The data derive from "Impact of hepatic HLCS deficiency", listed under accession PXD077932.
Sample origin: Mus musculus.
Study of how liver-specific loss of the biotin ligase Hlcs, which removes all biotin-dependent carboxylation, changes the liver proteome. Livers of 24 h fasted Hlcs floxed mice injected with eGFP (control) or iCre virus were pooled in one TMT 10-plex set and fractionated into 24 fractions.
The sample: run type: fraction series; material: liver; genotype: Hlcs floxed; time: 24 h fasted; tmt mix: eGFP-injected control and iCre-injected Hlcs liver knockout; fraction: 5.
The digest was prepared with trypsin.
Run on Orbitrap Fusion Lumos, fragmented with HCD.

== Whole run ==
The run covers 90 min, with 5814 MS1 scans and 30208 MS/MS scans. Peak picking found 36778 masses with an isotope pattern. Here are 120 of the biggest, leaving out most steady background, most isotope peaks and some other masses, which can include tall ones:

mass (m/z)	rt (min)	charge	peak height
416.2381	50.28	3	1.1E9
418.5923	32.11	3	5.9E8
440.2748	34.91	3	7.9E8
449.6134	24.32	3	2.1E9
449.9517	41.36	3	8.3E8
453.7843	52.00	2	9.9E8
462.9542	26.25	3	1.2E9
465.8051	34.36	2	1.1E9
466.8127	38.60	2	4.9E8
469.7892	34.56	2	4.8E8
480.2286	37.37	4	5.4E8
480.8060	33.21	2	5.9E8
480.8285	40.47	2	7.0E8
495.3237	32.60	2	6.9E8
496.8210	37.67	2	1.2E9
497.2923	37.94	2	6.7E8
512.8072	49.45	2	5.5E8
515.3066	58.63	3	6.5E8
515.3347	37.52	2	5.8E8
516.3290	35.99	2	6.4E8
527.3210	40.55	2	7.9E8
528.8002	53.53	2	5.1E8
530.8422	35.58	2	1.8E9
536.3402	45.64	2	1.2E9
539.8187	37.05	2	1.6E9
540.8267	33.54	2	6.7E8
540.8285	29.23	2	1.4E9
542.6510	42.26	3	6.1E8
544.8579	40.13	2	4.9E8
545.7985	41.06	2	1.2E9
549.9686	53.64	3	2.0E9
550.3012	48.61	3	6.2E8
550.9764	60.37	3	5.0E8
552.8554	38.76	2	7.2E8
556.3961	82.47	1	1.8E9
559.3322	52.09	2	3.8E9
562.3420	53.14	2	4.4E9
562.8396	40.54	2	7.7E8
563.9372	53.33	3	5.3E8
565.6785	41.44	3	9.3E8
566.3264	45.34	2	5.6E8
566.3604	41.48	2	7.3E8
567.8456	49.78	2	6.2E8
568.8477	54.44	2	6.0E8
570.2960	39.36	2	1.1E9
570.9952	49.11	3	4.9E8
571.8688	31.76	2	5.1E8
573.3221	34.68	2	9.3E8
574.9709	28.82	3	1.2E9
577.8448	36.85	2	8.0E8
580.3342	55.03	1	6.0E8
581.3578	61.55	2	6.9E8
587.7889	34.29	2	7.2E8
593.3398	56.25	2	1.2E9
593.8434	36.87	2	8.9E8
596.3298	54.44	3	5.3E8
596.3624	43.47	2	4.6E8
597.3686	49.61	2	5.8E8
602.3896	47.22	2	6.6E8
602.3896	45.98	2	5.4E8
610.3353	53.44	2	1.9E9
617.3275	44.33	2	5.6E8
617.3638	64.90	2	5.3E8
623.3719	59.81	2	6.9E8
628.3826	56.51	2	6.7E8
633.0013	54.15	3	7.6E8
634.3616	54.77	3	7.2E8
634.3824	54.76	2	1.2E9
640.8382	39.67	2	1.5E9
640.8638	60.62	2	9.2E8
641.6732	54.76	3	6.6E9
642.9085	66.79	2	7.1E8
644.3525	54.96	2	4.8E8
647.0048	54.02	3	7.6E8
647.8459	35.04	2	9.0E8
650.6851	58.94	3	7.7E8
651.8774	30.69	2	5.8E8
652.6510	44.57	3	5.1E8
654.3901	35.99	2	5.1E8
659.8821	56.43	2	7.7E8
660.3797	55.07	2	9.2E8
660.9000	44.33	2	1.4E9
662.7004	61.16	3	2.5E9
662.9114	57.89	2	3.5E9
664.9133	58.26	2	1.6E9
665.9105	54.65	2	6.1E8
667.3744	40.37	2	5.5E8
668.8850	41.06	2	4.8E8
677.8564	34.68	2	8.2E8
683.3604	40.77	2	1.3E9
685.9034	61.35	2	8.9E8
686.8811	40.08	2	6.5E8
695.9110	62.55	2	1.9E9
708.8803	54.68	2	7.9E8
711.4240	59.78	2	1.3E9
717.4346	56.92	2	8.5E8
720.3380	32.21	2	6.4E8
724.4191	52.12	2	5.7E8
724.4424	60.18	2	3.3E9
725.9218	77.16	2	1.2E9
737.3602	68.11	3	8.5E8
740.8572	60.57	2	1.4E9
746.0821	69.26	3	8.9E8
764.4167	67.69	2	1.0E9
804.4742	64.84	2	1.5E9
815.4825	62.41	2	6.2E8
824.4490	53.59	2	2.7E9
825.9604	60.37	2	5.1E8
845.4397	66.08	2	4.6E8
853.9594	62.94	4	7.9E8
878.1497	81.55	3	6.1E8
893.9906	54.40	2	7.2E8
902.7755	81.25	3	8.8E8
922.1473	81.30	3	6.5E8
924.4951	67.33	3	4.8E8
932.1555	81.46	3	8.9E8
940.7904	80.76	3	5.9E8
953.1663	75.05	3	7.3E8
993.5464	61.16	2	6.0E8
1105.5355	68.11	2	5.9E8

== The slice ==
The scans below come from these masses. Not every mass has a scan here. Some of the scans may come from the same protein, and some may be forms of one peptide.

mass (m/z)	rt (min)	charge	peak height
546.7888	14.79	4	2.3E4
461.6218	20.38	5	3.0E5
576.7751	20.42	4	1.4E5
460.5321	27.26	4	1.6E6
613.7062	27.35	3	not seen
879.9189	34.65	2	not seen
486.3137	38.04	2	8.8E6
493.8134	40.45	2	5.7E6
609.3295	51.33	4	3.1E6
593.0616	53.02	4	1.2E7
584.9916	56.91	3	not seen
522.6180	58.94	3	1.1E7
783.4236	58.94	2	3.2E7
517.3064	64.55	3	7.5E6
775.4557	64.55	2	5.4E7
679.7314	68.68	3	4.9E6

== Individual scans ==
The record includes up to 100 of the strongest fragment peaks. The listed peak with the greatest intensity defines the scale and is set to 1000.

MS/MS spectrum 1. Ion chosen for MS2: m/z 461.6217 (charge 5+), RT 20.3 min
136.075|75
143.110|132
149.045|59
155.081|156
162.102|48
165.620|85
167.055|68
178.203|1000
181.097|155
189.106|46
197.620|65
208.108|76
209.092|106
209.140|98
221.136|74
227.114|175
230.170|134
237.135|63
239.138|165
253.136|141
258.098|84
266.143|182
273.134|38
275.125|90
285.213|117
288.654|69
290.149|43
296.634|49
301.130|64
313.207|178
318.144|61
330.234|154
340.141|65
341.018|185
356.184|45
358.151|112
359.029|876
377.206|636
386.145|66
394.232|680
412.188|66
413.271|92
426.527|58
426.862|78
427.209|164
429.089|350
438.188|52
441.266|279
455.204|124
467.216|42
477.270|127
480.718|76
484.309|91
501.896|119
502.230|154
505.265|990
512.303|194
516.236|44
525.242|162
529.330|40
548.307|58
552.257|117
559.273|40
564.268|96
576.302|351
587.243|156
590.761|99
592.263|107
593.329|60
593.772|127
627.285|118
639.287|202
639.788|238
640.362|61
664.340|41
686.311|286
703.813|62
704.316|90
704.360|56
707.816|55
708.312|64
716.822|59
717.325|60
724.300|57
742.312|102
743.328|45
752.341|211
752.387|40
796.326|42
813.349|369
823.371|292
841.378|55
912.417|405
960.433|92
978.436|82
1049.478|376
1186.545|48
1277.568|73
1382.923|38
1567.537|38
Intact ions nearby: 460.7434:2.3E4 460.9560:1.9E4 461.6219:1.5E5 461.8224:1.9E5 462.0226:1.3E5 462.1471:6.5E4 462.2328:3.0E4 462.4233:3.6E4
Annotation:
- 136.075: imm Y
- 227.114: y2
- 230.170: intact tag
- 318.144: internal PGY
- 358.151: internal GYH
- 377.206: b1
- 438.188: internal YHH
- 441.266: b2-CH4SO
- 455.204: internal PGYH
- 477.270: a2
- 501.896: y13^3
- 502.230: y13^3+i
- 505.265: b2
- 512.303: b3-CH4SO
- 516.236: y9-H2O^2
- 525.242: y9^2
- 548.307: a3
- 552.257: internal PPGYH
- 559.273: b3-NH3
- 576.302: b3
- 592.263: internal PGYHH
- 593.772: y10^2
- 627.285: y5
- 640.362: b4-CH4SO
- 703.813: y12^2
- 704.316: y12^2+i
- 704.360: b4
- 724.300: y6-H2O
- 742.312: y6
- 743.328: y13-H2O^2
- 752.341: y13^2
- 796.326: y7-NH3
- 813.349: y7
- 912.417: y8
- 1049.478: y9
- 1186.545: y10
Suggested sequence: (+229.16)-M(+15.99)QAQPPGYHHVADREDHA
How sure: 0.99

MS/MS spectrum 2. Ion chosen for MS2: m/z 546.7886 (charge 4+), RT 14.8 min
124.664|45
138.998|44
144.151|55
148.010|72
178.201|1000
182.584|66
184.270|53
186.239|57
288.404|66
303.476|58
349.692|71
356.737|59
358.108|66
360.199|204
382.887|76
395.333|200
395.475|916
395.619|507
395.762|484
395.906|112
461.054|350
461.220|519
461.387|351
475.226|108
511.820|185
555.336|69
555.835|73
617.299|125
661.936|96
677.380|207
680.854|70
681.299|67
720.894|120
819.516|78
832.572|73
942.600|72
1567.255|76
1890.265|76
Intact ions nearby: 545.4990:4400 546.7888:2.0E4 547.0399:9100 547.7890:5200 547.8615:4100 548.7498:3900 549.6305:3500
Annotation:
- 356.737: b4^2
- 360.199: y4
- 475.226: y5
- 511.820: b8^2
- 555.336: b9^2
- 555.835: b9^2+i
- 617.299: y7
Suggested sequence: K(+229.16)PTRPAAASQDSQAADGAGR
How sure: 0.65
Runners-up: (+229.16)-KPTRPAAASQDSQAADGAGR (0.25)
The fragments leave the site open.

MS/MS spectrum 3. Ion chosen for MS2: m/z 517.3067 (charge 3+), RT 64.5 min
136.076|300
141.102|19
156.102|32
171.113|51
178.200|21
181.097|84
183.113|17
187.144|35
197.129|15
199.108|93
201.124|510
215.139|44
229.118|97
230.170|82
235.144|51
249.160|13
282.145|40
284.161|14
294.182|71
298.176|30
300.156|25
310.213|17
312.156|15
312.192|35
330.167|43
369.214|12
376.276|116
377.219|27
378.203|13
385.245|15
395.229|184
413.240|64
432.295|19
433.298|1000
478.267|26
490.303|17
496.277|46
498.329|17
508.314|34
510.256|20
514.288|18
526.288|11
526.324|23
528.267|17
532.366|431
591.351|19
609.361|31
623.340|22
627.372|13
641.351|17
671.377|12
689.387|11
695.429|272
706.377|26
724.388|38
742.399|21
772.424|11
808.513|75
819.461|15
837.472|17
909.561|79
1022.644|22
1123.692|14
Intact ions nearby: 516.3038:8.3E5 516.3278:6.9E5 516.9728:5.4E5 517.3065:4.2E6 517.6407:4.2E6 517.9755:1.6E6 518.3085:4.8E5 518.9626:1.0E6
Annotation:
- 136.076: imm Y
- 171.113: internal TP-CO
- 181.097: internal TP-H2O
- 187.144: internal IT-CO
- 197.129: internal IT-H2O
- 199.108: internal TP
- 201.124: a2
- 215.139: internal IT
- 229.118: b2
- 230.170: intact tag
- 282.145: internal TPT-H2O
- 294.182: internal ITP-H2O
- 300.156: internal TPT
- 312.156: b3-H2O
- 312.192: internal ITP
- 330.167: b3
- 376.276: y1
- 378.203: internal TLY
- 413.240: internal ITPT
- 433.298: y2
- 510.256: b5-H2O
- 526.324: internal PTLTL
- 528.267: b5
- 532.366: y3
- 623.340: b6-H2O
- 641.351: b6
- 689.387: internal PTLTLY
- 695.429: y4
- 724.388: b7-H2O
- 742.399: b7
- 808.513: y5
- 837.472: b8-H2O
- 909.561: y6
- 1022.644: y7
- 1123.692: y8
Suggested sequence: DITPTLTLYVGK(+229.16)
How sure: 0.99

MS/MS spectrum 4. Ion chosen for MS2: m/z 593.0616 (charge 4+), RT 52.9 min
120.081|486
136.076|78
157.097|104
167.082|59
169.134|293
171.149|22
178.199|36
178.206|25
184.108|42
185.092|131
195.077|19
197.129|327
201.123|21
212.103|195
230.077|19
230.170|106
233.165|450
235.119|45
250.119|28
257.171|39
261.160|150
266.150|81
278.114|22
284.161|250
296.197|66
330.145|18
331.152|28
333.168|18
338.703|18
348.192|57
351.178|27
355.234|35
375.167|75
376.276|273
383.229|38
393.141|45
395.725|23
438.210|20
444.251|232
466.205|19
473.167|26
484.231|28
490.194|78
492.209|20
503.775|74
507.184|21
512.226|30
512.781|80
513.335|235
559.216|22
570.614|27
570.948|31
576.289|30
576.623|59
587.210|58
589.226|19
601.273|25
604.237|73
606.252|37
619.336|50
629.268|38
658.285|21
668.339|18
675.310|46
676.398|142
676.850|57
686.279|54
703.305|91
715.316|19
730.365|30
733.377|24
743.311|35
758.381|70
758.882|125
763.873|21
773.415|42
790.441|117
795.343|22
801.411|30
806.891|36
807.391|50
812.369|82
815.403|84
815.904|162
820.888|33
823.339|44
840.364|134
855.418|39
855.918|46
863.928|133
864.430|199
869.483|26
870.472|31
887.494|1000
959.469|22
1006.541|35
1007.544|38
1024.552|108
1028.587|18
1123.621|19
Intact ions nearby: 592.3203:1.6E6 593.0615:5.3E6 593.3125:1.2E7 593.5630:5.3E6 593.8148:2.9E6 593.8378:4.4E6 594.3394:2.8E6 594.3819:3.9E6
Annotation:
- 120.081: imm F
- 136.076: imm Y
- 157.097: internal SP-CO
- 167.082: internal SP-H2O
- 169.134: internal PV-CO
- 184.108: internal PN-CO
- 185.092: internal SP
- 197.129: internal PV
- 201.123: internal LS
- 212.103: internal PN
- 230.077: internal DN
- 230.170: intact tag
- 233.165: a2
- 235.119: internal HP
- 250.119: internal NY-CO
- 257.171: y2^2
- 261.160: b2
- 266.150: internal SPV-H2O
- 278.114: internal NY
- 284.161: internal SPV
- 296.197: internal PVV
- 338.703: y3^2
- 348.192: b3
- 351.178: internal NVH
- 375.167: internal PNY
- 376.276: y1
- 383.229: internal SPVV
- 393.141: internal NYD
- 395.725: y4^2
- 444.251: y5^2
- 466.205: internal DNVH
- 490.194: internal PNYD
- 492.209: internal YDNV
- 507.184: internal NYDN
- 512.226: internal HPNY
- 512.781: y6^2
- 513.335: y2
- 576.289: y12^3
- 576.623: y12^3+i
- 604.237: internal PNYDN
- 619.336: y8^2
- 668.339: y9-NH3^2
- 676.398: y3
- 676.850: y9^2
- 703.305: internal PNYDNV
- 758.381: y10^2
- 758.882: y10^2+i
- 773.415: y4-NH3
- 790.441: y4
- 806.891: y11-NH3^2
- 807.391: y11-NH3^2+i
- 815.403: y11^2
- 815.904: y11^2+i
- 855.418: y12-NH3^2
- 855.918: y12-NH3^2+i
- 863.928: y12^2
- 864.430: y12^2+i
- 870.472: y5-NH3
- 887.494: y5
- 1024.552: y6
- 1123.621: y7
Suggested sequence: FLSPVVPNYDNVHPNYHK(+229.16)
How sure: 0.99

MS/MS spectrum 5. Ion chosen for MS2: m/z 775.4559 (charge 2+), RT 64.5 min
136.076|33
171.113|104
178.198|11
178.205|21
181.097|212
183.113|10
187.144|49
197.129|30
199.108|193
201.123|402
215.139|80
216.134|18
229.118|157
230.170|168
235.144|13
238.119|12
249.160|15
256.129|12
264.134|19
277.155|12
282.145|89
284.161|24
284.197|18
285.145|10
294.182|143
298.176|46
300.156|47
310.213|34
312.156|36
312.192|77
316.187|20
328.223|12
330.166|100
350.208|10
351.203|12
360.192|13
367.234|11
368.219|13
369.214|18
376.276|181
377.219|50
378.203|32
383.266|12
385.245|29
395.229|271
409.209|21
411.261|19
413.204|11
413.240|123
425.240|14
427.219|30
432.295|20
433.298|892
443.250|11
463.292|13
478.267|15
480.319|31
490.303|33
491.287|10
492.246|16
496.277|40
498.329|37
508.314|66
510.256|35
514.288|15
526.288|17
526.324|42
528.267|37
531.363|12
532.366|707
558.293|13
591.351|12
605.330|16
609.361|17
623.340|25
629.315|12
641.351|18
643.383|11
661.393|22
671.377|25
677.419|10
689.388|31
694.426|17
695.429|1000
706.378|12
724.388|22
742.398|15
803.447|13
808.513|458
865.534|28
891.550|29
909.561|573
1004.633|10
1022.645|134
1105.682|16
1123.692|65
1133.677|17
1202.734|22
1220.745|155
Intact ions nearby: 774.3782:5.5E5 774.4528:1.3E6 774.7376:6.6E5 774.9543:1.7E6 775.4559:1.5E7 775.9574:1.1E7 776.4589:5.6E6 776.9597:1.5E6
The same neutral mass as scan 3, in a different charge state and at about the same time. The peaks in common include that scan's y1, y2, y3, y4, y5, y6, y7 and y8.
Annotation:
- 136.076: imm Y
- 171.113: internal TP-CO
- 181.097: internal TP-H2O
- 187.144: internal IT-CO
- 197.129: internal IT-H2O
- 199.108: internal TP
- 201.123: a2
- 215.139: internal IT
- 229.118: b2
- 230.170: intact tag
- 249.160: internal LY-CO
- 277.155: internal LY
- 282.145: internal TPT-H2O
- 294.182: internal ITP-H2O
- 298.176: internal TLT-H2O
- 300.156: internal TPT
- 310.213: internal LTL-H2O
- 312.156: b3-H2O
- 312.192: internal ITP
- 316.187: internal TLT
- 328.223: internal LTL
- 330.166: b3
- 360.192: internal TLY-H2O
- 376.276: y1
- 378.203: internal TLY
- 409.209: b4-H2O
- 413.240: internal ITPT
- 427.219: b4
- 433.298: y2
- 491.287: internal LTLY
- 510.256: b5-H2O
- 526.324: internal PTLTL
- 528.267: b5
- 532.366: y3
- 623.340: b6-H2O
- 641.351: b6
- 677.419: y4-H2O
- 689.388: internal PTLTLY
- 695.429: y4
- 724.388: b7-H2O
- 742.398: b7
- 808.513: y5
- 891.550: y6-H2O
- 909.561: y6
- 1004.633: y7-H2O
- 1022.645: y7
- 1105.682: y8-H2O
- 1123.692: y8
- 1202.734: y9-H2O
- 1220.745: y9
Suggested sequence: DITPTLTLYVGK(+229.16)
How sure: 0.99

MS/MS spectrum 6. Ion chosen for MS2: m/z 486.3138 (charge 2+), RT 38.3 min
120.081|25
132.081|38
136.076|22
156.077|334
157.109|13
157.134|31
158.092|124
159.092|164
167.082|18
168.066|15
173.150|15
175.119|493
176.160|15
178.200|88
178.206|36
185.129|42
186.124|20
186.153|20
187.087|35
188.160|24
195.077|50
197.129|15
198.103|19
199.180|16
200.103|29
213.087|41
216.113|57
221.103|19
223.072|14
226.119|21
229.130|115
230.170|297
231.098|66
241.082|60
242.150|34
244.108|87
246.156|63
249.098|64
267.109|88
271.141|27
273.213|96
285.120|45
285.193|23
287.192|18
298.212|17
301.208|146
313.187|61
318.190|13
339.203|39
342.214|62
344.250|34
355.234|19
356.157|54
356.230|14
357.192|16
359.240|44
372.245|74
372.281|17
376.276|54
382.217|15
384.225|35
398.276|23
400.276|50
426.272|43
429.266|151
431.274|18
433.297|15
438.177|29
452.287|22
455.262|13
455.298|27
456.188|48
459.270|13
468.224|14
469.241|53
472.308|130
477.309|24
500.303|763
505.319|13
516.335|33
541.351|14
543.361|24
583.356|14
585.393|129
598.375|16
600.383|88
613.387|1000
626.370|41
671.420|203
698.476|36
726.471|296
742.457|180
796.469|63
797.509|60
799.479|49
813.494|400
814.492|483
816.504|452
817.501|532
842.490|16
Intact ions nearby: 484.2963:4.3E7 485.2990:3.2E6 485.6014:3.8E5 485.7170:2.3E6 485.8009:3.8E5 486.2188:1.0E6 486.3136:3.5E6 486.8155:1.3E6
Annotation:
- 157.109: y1-H2O
- 157.134: internal AL-CO
- 158.092: y1-NH3
- 175.119: y1
- 185.129: internal AL
- 200.103: internal AGA
- 229.130: y2-NH3
- 230.170: intact tag
- 242.150: internal GAL
- 246.156: y2
- 273.213: a1
- 298.212: internal ALL
- 301.208: b1
- 313.187: internal AGAL
- 342.214: y3-NH3
- 344.250: a2
- 355.234: internal GALL
- 359.240: y3
- 372.245: b2
- 429.266: b3
- 455.298: y4-NH3
- 472.308: a4
- 477.309: precursor-H2O^2
- 500.303: b4
- 543.361: y5
- 583.356: y6-NH3
- 585.393: a5
- 600.383: y6
- 613.387: b5
- 671.420: y7
- 698.476: a6
- 726.471: b6
- 797.509: b7
Suggested sequence: (+229.16)-AAGALLAR
How sure: 0.99

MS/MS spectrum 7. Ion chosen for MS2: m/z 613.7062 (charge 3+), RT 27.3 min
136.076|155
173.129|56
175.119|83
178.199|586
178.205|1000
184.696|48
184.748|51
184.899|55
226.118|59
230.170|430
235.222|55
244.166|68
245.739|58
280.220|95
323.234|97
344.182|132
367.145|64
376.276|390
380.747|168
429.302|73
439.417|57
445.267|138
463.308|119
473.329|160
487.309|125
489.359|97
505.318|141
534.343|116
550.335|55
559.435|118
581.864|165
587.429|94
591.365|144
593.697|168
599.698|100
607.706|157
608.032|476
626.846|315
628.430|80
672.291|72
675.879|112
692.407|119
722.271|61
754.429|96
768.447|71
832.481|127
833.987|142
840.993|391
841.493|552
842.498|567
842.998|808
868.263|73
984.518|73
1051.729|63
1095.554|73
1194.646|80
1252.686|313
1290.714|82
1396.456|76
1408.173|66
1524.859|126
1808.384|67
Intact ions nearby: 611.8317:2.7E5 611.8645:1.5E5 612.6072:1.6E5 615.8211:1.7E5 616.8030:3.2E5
Annotation:
- 230.170: intact tag
- 323.234: y3^2
- 376.276: y1
- 380.747: y4^2
- 445.267: y5^2
- 489.359: y2
- 559.435: a1
- 587.429: b1
- 607.706: precursor-H2O^3
- 608.032: precursor-NH3^3
- 626.846: y8^2
- 628.430: y3-NH3
- 675.879: b7^2
- 1194.646: b6
- 1252.686: y8
Suggested sequence: (+229.16)-K(+229.16)PHEEDRLK(+229.16)
How sure: 0.98

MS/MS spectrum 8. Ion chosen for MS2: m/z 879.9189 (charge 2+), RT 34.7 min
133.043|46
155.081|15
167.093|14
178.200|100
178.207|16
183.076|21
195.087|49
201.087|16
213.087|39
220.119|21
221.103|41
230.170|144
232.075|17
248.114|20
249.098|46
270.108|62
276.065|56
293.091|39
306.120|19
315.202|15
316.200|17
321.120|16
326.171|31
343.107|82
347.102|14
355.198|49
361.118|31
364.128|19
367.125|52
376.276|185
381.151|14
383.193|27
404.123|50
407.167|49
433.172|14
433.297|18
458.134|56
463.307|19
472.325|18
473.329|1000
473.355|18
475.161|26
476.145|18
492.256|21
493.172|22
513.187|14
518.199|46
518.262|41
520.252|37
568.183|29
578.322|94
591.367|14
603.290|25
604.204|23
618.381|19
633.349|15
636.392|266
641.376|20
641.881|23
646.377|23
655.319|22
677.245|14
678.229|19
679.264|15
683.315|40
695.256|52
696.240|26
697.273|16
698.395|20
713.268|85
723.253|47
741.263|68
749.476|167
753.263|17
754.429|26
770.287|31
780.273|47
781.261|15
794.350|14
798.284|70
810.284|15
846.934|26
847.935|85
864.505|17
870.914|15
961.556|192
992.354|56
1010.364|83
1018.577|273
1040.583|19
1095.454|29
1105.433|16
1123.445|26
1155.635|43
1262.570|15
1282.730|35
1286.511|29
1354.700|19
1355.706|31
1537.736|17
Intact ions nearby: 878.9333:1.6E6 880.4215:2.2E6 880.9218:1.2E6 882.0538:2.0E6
Annotation:
- 133.043: imm C(cam)
- 155.081: internal GP
- 167.093: internal HG-CO
- 183.076: b2-H2O
- 195.087: internal HG
- 201.087: b2
- 213.087: internal PD
- 230.170: intact tag
- 232.075: internal AC(+57.02)
- 270.108: internal GPD
- 276.065: internal C(+57.02)D
- 326.171: internal PDI
- 343.107: b3-H2O
- 347.102: internal AC(+57.02)D
- 361.118: b3
- 376.276: y1
- 381.151: internal DQH
- 383.193: internal GPDI
- 404.123: internal C(+57.02)DQ
- 407.167: internal HGPD
- 458.134: b4-H2O
- 473.329: y2
- 475.161: internal AC(+57.02)DQ
- 476.145: b4
- 578.322: y8^2
- 604.204: b5
- 618.381: y3-H2O
- 633.349: y9-H2O^2
- 636.392: y3
- 713.268: a6
- 723.253: b6-H2O
- 741.263: b6
- 749.476: y4
- 770.287: a7
- 780.273: b7-H2O
- 781.261: b7-NH3
- 798.284: b7
- 864.505: y5
- 870.914: precursor-H2O^2
- 961.556: y6
- 992.354: b9-H2O
- 1010.364: b9
- 1018.577: y7
- 1095.454: a10
- 1105.433: b10-H2O
- 1123.445: b10
- 1155.635: y8
- 1286.511: b11
Suggested sequence: EAC(+57.02)DQHGPDIYPK(+229.16)
How sure: 0.99

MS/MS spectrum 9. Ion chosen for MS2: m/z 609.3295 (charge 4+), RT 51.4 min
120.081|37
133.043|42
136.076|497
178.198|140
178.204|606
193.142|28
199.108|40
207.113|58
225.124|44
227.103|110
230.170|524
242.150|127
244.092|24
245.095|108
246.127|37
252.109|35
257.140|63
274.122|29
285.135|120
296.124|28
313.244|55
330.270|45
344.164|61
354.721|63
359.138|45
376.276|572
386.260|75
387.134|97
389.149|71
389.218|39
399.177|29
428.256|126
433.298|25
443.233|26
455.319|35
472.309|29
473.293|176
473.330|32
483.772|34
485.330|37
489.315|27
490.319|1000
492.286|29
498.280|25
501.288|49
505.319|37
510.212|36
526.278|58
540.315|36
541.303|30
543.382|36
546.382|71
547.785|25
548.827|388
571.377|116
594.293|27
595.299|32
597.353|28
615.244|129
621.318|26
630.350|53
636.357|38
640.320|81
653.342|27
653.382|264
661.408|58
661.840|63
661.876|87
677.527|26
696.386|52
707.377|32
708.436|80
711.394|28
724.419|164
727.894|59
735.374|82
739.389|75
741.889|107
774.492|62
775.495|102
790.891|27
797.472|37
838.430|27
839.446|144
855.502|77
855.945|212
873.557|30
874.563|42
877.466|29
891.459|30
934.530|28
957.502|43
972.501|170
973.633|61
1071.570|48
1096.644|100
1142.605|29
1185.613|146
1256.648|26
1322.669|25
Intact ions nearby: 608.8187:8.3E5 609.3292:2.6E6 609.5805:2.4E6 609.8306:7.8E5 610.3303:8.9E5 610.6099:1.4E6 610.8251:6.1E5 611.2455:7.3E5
Annotation:
- 120.081: imm F
- 133.043: imm C(cam)
- 136.076: imm Y
- 199.108: internal PE-CO
- 225.124: b2-NH3
- 227.103: internal PE
- 230.170: intact tag
- 242.150: b2
- 246.127: internal C(+57.02)L-CO
- 252.109: internal HN
- 257.140: internal FH-CO
- 274.122: internal C(+57.02)L
- 285.135: internal FH
- 376.276: y1
- 387.134: internal PEC(+57.02)
- 389.149: internal C(+57.02)LD
- 389.218: b3
- 399.177: internal FHN
- 455.319: internal K(+229.16)P
- 472.309: y2-H2O
- 473.293: y2-NH3
- 490.319: y2
- 498.280: a4
- 526.278: b4
- 540.315: b7-NH3^2
- 547.785: y7-H2O^2
- 548.827: b7^2
- 571.377: internal NVK(+229.16)
- 597.353: b8^2
- 615.244: internal PEC(+57.02)LD
- 636.357: y3-NH3
- 640.320: b5
- 653.382: y3
- 661.876: b9^2
- 708.436: internal HNVK(+229.16)
- 711.394: a6
- 724.419: y4
- 739.389: b6
- 741.889: b10^2
- 839.446: y5
- 855.945: b12^2
- 891.459: b13^2
- 1096.644: b7
Suggested sequence: LQFHNVK(+229.16)PEC(+57.02)LDAYNK(+229.16)
How sure: 0.99

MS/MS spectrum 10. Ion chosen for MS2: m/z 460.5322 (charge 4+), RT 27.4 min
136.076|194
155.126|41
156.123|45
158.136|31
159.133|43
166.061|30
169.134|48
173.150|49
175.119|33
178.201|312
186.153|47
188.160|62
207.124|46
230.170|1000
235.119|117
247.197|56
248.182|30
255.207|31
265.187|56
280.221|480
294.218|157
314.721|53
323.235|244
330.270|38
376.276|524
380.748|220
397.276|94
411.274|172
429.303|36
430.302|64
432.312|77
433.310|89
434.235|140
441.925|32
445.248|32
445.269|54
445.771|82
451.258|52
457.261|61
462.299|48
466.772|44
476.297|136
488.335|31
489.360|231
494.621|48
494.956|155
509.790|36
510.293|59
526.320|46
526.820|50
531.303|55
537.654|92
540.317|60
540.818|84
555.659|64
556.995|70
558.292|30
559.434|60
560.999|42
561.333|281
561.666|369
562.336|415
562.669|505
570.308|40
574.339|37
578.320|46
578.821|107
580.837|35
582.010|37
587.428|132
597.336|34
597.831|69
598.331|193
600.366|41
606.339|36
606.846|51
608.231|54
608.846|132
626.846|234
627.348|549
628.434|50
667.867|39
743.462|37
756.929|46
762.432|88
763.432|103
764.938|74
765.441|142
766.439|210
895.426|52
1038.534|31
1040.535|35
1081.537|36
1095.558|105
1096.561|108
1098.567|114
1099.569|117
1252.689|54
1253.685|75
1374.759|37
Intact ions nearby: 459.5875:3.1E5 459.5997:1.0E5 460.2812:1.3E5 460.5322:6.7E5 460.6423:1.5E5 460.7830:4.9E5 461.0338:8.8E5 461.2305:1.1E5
The same neutral mass as scan 7, in a different charge state and at about the same time. Recurring here: that scan's b1, y1, y2, y3^2, y4^2, y5^2, y8 and y8^2.
Annotation:
- 230.170: intact tag
- 294.218: b1^2
- 314.721: y3-NH3^2
- 323.235: y3^2
- 376.276: y1
- 380.748: y4^2
- 411.274: b3^2
- 445.269: y5^2
- 489.360: y2
- 509.790: y6^2
- 540.317: b5^2
- 559.434: a1
- 578.320: y7^2
- 587.428: b1
- 597.831: b6^2
- 608.231: internal PHEED
- 626.846: y8^2
- 628.434: y3-NH3
- 743.462: y4-NH3
- 1252.689: y8
- 1253.685: y8+i
Suggested sequence: (+229.16)-K(+229.16)PHEEDRLK(+229.16)
How sure: 0.99

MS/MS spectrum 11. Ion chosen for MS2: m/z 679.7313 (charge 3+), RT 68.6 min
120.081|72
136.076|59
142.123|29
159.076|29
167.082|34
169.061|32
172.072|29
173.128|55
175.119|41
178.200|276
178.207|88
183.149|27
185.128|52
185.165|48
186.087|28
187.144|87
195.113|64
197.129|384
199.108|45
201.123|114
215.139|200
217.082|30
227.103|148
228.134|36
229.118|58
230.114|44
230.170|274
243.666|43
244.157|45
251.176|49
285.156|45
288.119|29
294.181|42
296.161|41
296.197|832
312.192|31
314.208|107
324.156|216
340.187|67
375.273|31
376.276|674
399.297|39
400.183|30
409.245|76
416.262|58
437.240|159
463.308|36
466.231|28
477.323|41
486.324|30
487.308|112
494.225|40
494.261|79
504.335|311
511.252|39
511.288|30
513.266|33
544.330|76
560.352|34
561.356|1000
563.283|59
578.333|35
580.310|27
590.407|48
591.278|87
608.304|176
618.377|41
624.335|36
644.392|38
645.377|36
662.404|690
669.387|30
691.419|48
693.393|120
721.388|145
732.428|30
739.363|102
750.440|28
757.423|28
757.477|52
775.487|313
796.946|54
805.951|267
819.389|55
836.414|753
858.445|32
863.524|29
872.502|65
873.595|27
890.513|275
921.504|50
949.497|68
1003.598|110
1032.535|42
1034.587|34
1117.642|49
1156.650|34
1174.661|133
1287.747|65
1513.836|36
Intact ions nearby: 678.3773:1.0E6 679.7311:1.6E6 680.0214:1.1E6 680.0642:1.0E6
Annotation:
- 159.076: internal TG
- 172.072: internal GN
- 173.128: internal TV-CO
- 186.087: internal GQ
- 187.144: a2
- 195.113: internal PP
- 197.129: b2-H2O
- 199.108: internal PE-CO
- 201.123: internal TV
- 215.139: b2
- 227.103: internal PE
- 228.134: internal NL
- 229.118: internal LD
- 230.170: intact tag
- 244.157: y2-NH3^2
- 285.156: internal LGN
- 296.197: b3-H2O
- 314.208: b3
- 324.156: internal PPE
- 340.187: internal PEL
- 376.276: y1
- 400.183: internal GNLD
- 437.240: internal LPPE
- 486.324: y2-H2O
- 487.308: y2-NH3
- 494.261: internal PPELG
- 504.335: y2
- 511.252: internal PELGN
- 544.330: y3-NH3
- 561.356: y3
- 608.304: internal PPELGN
- 624.335: internal PELGNL
- 644.392: y4-H2O
- 645.377: y4-NH3
- 662.404: y4
- 732.428: b7-H2O
- 750.440: b7
- 757.423: y12^2
- 757.477: y5-H2O
- 775.487: y5
- 796.946: y13-H2O^2
- 805.951: y13^2
- 863.524: b8
- 872.502: y6-H2O
- 890.513: y6
- 1003.598: y7
- 1034.587: b10
- 1117.642: y8
- 1156.650: y9-H2O
- 1174.661: y9
- 1287.747: y10
- 1513.836: y12
Suggested sequence: LTVLPPELGNLDLTGQK(+229.16)
How sure: 0.99

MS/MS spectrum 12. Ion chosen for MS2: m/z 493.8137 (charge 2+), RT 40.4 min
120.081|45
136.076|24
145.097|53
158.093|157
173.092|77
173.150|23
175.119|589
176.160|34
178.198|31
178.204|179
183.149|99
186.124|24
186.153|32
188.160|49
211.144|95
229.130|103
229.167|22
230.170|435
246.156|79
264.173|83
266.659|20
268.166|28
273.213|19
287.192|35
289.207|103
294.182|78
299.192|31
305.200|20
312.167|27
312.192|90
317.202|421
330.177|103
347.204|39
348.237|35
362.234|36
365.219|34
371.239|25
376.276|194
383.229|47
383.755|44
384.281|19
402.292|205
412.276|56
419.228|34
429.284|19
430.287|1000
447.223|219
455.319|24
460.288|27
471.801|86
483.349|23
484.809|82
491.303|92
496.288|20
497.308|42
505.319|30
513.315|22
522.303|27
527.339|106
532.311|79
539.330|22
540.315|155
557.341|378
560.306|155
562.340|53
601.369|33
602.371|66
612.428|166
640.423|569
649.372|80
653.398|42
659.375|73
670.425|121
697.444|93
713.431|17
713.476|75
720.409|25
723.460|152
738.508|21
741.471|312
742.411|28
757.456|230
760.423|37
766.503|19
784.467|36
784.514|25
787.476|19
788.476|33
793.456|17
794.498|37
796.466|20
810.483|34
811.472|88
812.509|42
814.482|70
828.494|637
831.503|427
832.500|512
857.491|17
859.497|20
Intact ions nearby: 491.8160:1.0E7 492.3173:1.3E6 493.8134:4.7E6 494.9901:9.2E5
Annotation:
- 145.097: internal TA-CO
- 158.093: y1-NH3
- 173.092: internal TA
- 175.119: y1
- 183.149: internal LP-CO
- 211.144: internal LP
- 229.130: y2-NH3
- 230.170: intact tag
- 246.156: y2
- 289.207: a1
- 294.182: internal PLT-H2O
- 312.192: internal PLT
- 317.202: b1
- 330.177: y3-NH3
- 347.204: y3
- 383.229: internal PLTA
- 402.292: a2
- 412.276: b2-H2O
- 430.287: b2
- 460.288: y4
- 484.809: precursor-H2O^2
- 527.339: b3
- 539.330: y5-H2O
- 540.315: y5-NH3
- 557.341: y5
- 612.428: a4
- 640.423: b4
- 653.398: y6-NH3
- 670.425: y6
- 713.476: a5
- 723.460: b5-H2O
- 741.471: b5
- 784.514: a6
- 794.498: b6-H2O
- 812.509: b6
Suggested sequence: (+229.16)-SLPLTAR
How sure: 0.99

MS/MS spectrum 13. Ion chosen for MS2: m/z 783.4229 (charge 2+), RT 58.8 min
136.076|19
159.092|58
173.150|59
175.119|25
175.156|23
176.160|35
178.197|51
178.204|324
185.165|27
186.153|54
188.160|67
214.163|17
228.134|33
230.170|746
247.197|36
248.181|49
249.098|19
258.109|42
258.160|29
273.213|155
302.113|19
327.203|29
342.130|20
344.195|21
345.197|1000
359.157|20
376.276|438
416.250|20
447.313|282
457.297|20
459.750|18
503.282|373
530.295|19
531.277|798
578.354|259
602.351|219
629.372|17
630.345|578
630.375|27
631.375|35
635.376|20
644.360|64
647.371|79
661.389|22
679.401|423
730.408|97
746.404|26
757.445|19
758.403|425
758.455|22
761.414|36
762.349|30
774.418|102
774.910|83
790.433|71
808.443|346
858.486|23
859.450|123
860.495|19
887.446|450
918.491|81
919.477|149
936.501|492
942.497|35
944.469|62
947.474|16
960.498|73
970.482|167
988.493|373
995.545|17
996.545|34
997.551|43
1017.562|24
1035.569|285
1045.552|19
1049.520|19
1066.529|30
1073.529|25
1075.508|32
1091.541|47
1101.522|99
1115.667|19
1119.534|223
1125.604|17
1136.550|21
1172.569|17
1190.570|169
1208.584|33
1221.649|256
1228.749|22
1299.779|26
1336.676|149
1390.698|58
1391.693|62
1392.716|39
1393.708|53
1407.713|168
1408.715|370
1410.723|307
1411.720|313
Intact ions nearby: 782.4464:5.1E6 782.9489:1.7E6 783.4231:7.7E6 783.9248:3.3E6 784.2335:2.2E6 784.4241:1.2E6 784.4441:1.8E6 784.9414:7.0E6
Annotation:
- 159.092: imm W
- 228.134: internal VQ
- 230.170: intact tag
- 258.109: internal QE
- 345.197: b1
- 359.157: internal QET
- 376.276: y1
- 447.313: y2
- 459.750: y6-H2O^2
- 503.282: a2
- 531.277: b2
- 578.354: y3
- 602.351: a3
- 630.345: b3
- 661.389: y4-H2O
- 679.401: y4
- 730.408: a4
- 758.403: b4
- 774.418: precursor-H2O^2
- 774.910: precursor-NH3^2
- 790.433: y5-H2O
- 808.443: y5
- 859.450: a5
- 887.446: b5
- 918.491: y6-H2O
- 919.477: y6-NH3
- 936.501: y6
- 960.498: a6
- 970.482: b6-H2O
- 988.493: b6
- 1017.562: y7-H2O
- 1035.569: y7
- 1091.541: a7
- 1101.522: b7-H2O
- 1119.534: b7
- 1172.569: b8-H2O
- 1190.570: b8
- 1221.649: y8
Suggested sequence: (+229.16)-DWVQETMAK(+229.16)
How sure: 0.99

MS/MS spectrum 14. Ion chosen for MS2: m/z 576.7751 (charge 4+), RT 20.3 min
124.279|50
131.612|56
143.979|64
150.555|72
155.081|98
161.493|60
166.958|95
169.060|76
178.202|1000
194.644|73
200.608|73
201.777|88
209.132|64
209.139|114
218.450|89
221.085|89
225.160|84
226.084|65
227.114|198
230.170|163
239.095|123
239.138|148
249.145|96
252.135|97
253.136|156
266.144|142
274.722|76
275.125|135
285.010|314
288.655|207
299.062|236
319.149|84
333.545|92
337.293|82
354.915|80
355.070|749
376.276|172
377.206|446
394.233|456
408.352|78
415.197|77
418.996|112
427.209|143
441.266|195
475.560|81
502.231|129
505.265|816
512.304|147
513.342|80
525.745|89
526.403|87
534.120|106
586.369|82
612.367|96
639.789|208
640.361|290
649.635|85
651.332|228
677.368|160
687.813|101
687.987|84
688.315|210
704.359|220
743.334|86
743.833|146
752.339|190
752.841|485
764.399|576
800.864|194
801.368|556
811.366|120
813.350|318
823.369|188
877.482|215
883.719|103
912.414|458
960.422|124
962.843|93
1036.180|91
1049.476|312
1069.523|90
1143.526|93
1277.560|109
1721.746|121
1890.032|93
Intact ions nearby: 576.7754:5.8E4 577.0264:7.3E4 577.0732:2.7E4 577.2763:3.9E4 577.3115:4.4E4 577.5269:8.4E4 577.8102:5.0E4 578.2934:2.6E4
The same neutral mass as scan 1, in a different charge state and at about the same time. The peaks in common include scan 1's b1, b2, b4, y2, y7, y8, y9 and y13^2.
Annotation:
- 227.114: y2
- 230.170: intact tag
- 252.135: internal PPG
- 377.206: b1
- 415.197: internal PPGY
- 441.266: b2-CH4SO
- 505.265: b2
- 512.304: b3-CH4SO
- 640.361: b4-CH4SO
- 704.359: b4
- 743.334: y13-H2O^2
- 743.833: y13-NH3^2
- 752.339: y13^2
- 800.864: y14^2
- 813.350: y7
- 912.414: y8
- 1049.476: y9
Suggested sequence: (+229.16)-M(+15.99)QAQPPGYHHVADREDHA
How sure: 0.90

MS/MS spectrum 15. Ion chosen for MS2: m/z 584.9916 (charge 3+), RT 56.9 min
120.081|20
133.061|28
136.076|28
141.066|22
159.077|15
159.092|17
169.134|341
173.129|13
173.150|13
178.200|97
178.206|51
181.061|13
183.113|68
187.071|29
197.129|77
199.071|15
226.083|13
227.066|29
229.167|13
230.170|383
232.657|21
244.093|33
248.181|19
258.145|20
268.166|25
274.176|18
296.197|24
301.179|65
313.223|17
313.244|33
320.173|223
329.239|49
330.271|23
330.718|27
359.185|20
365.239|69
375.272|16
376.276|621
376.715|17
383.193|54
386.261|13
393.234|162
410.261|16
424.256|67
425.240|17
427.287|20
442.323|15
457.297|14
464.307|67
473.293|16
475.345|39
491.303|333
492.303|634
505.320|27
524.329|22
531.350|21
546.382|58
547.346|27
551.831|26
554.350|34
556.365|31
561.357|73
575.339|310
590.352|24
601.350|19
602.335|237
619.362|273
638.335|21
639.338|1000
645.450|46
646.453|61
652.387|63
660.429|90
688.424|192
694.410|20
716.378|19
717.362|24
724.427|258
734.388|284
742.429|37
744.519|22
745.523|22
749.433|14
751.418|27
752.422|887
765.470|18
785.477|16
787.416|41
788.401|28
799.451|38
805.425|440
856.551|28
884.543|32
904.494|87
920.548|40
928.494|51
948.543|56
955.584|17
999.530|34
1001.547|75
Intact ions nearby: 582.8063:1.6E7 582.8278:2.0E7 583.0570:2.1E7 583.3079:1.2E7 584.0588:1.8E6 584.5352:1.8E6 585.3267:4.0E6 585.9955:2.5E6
Annotation:
- 136.076: imm Y
- 159.077: internal AD-CO
- 169.134: internal PV-CO
- 187.071: internal AD
- 197.129: internal PV
- 230.170: intact tag
- 244.093: internal DQ
- 268.166: internal PVA
- 301.179: y3-H2O^2
- 359.185: y4-NH3^2
- 365.239: a1
- 376.276: y1
- 383.193: internal PVAD
- 393.234: b1
- 464.307: a2
- 473.293: y2-H2O
- 491.303: y2
- 492.303: b2
- 575.339: b3-CH4SO
- 601.350: y3-H2O
- 602.335: y3-NH3
- 619.362: y3
- 639.338: b3
- 688.424: b4-CH4SO
- 716.378: y4-H2O
- 717.362: y4-NH3
- 724.427: a4
- 734.388: y4
- 752.422: b4
- 785.477: b5-CH4SO
- 787.416: y5-H2O
- 788.401: y5-NH3
- 805.425: y5
- 884.543: b6-CH4SO
- 904.494: y6
- 920.548: a6
- 948.543: b6
- 955.584: b7-CH4SO
- 1001.547: y7
Suggested sequence: (+229.16)-YVM(+15.99)LPVADQDK(+229.16)
How sure: 0.99

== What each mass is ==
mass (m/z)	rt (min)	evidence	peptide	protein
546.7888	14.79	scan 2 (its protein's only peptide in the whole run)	K(+229.16)PTRPAAASQDSQAADGAGR (site uncertain)	Kank2 (rests on one peptide)
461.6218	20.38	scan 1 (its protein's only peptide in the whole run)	(+229.16)-M(+15.99)QAQPPGYHHVADREDHA	Acp2 (rests on one peptide)
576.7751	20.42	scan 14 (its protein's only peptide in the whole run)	(+229.16)-M(+15.99)QAQPPGYHHVADREDHA	Acp2 (rests on one peptide)
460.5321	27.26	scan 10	(+229.16)-K(+229.16)PHEEDRLK(+229.16)	Itsn1
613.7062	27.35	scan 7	(+229.16)-K(+229.16)PHEEDRLK(+229.16)	Itsn1
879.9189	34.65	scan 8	EAC(+57.02)DQHGPDIYPK(+229.16)	Cpox
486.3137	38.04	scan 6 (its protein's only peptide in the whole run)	(+229.16)-AAGALLAR	Gclm (rests on one peptide)
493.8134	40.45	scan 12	(+229.16)-SLPLTAR	Cpox
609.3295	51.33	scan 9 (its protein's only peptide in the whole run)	LQFHNVK(+229.16)PEC(+57.02)LDAYNK(+229.16)	Nipsnap2 (rests on one peptide)
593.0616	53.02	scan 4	FLSPVVPNYDNVHPNYHK(+229.16)	Eif3l
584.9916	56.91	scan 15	(+229.16)-YVM(+15.99)LPVADQDK(+229.16)	Hp
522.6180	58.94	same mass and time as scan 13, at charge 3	(+229.16)-DWVQETMAK(+229.16)	Hp
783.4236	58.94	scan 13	(+229.16)-DWVQETMAK(+229.16)	Hp
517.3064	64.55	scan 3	DITPTLTLYVGK(+229.16)	Hp
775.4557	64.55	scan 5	DITPTLTLYVGK(+229.16)	Hp
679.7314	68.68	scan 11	LTVLPPELGNLDLTGQK(+229.16)	Rsu1

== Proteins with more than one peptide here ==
- Scans 3, 5, 13 and 15: 3 peptides of Haptoglobin (Hp, Q61646). These scans cover residues 157-168, 239-249 and 338-346 of its 347 residues.
- Scans 8 and 12: 2 peptides of Oxygen-dependent coproporphyrinogen-III oxidase, mitochondrial (Cpox, P36552). These scans cover residues 291-303 and 409-415 of its 443 residues.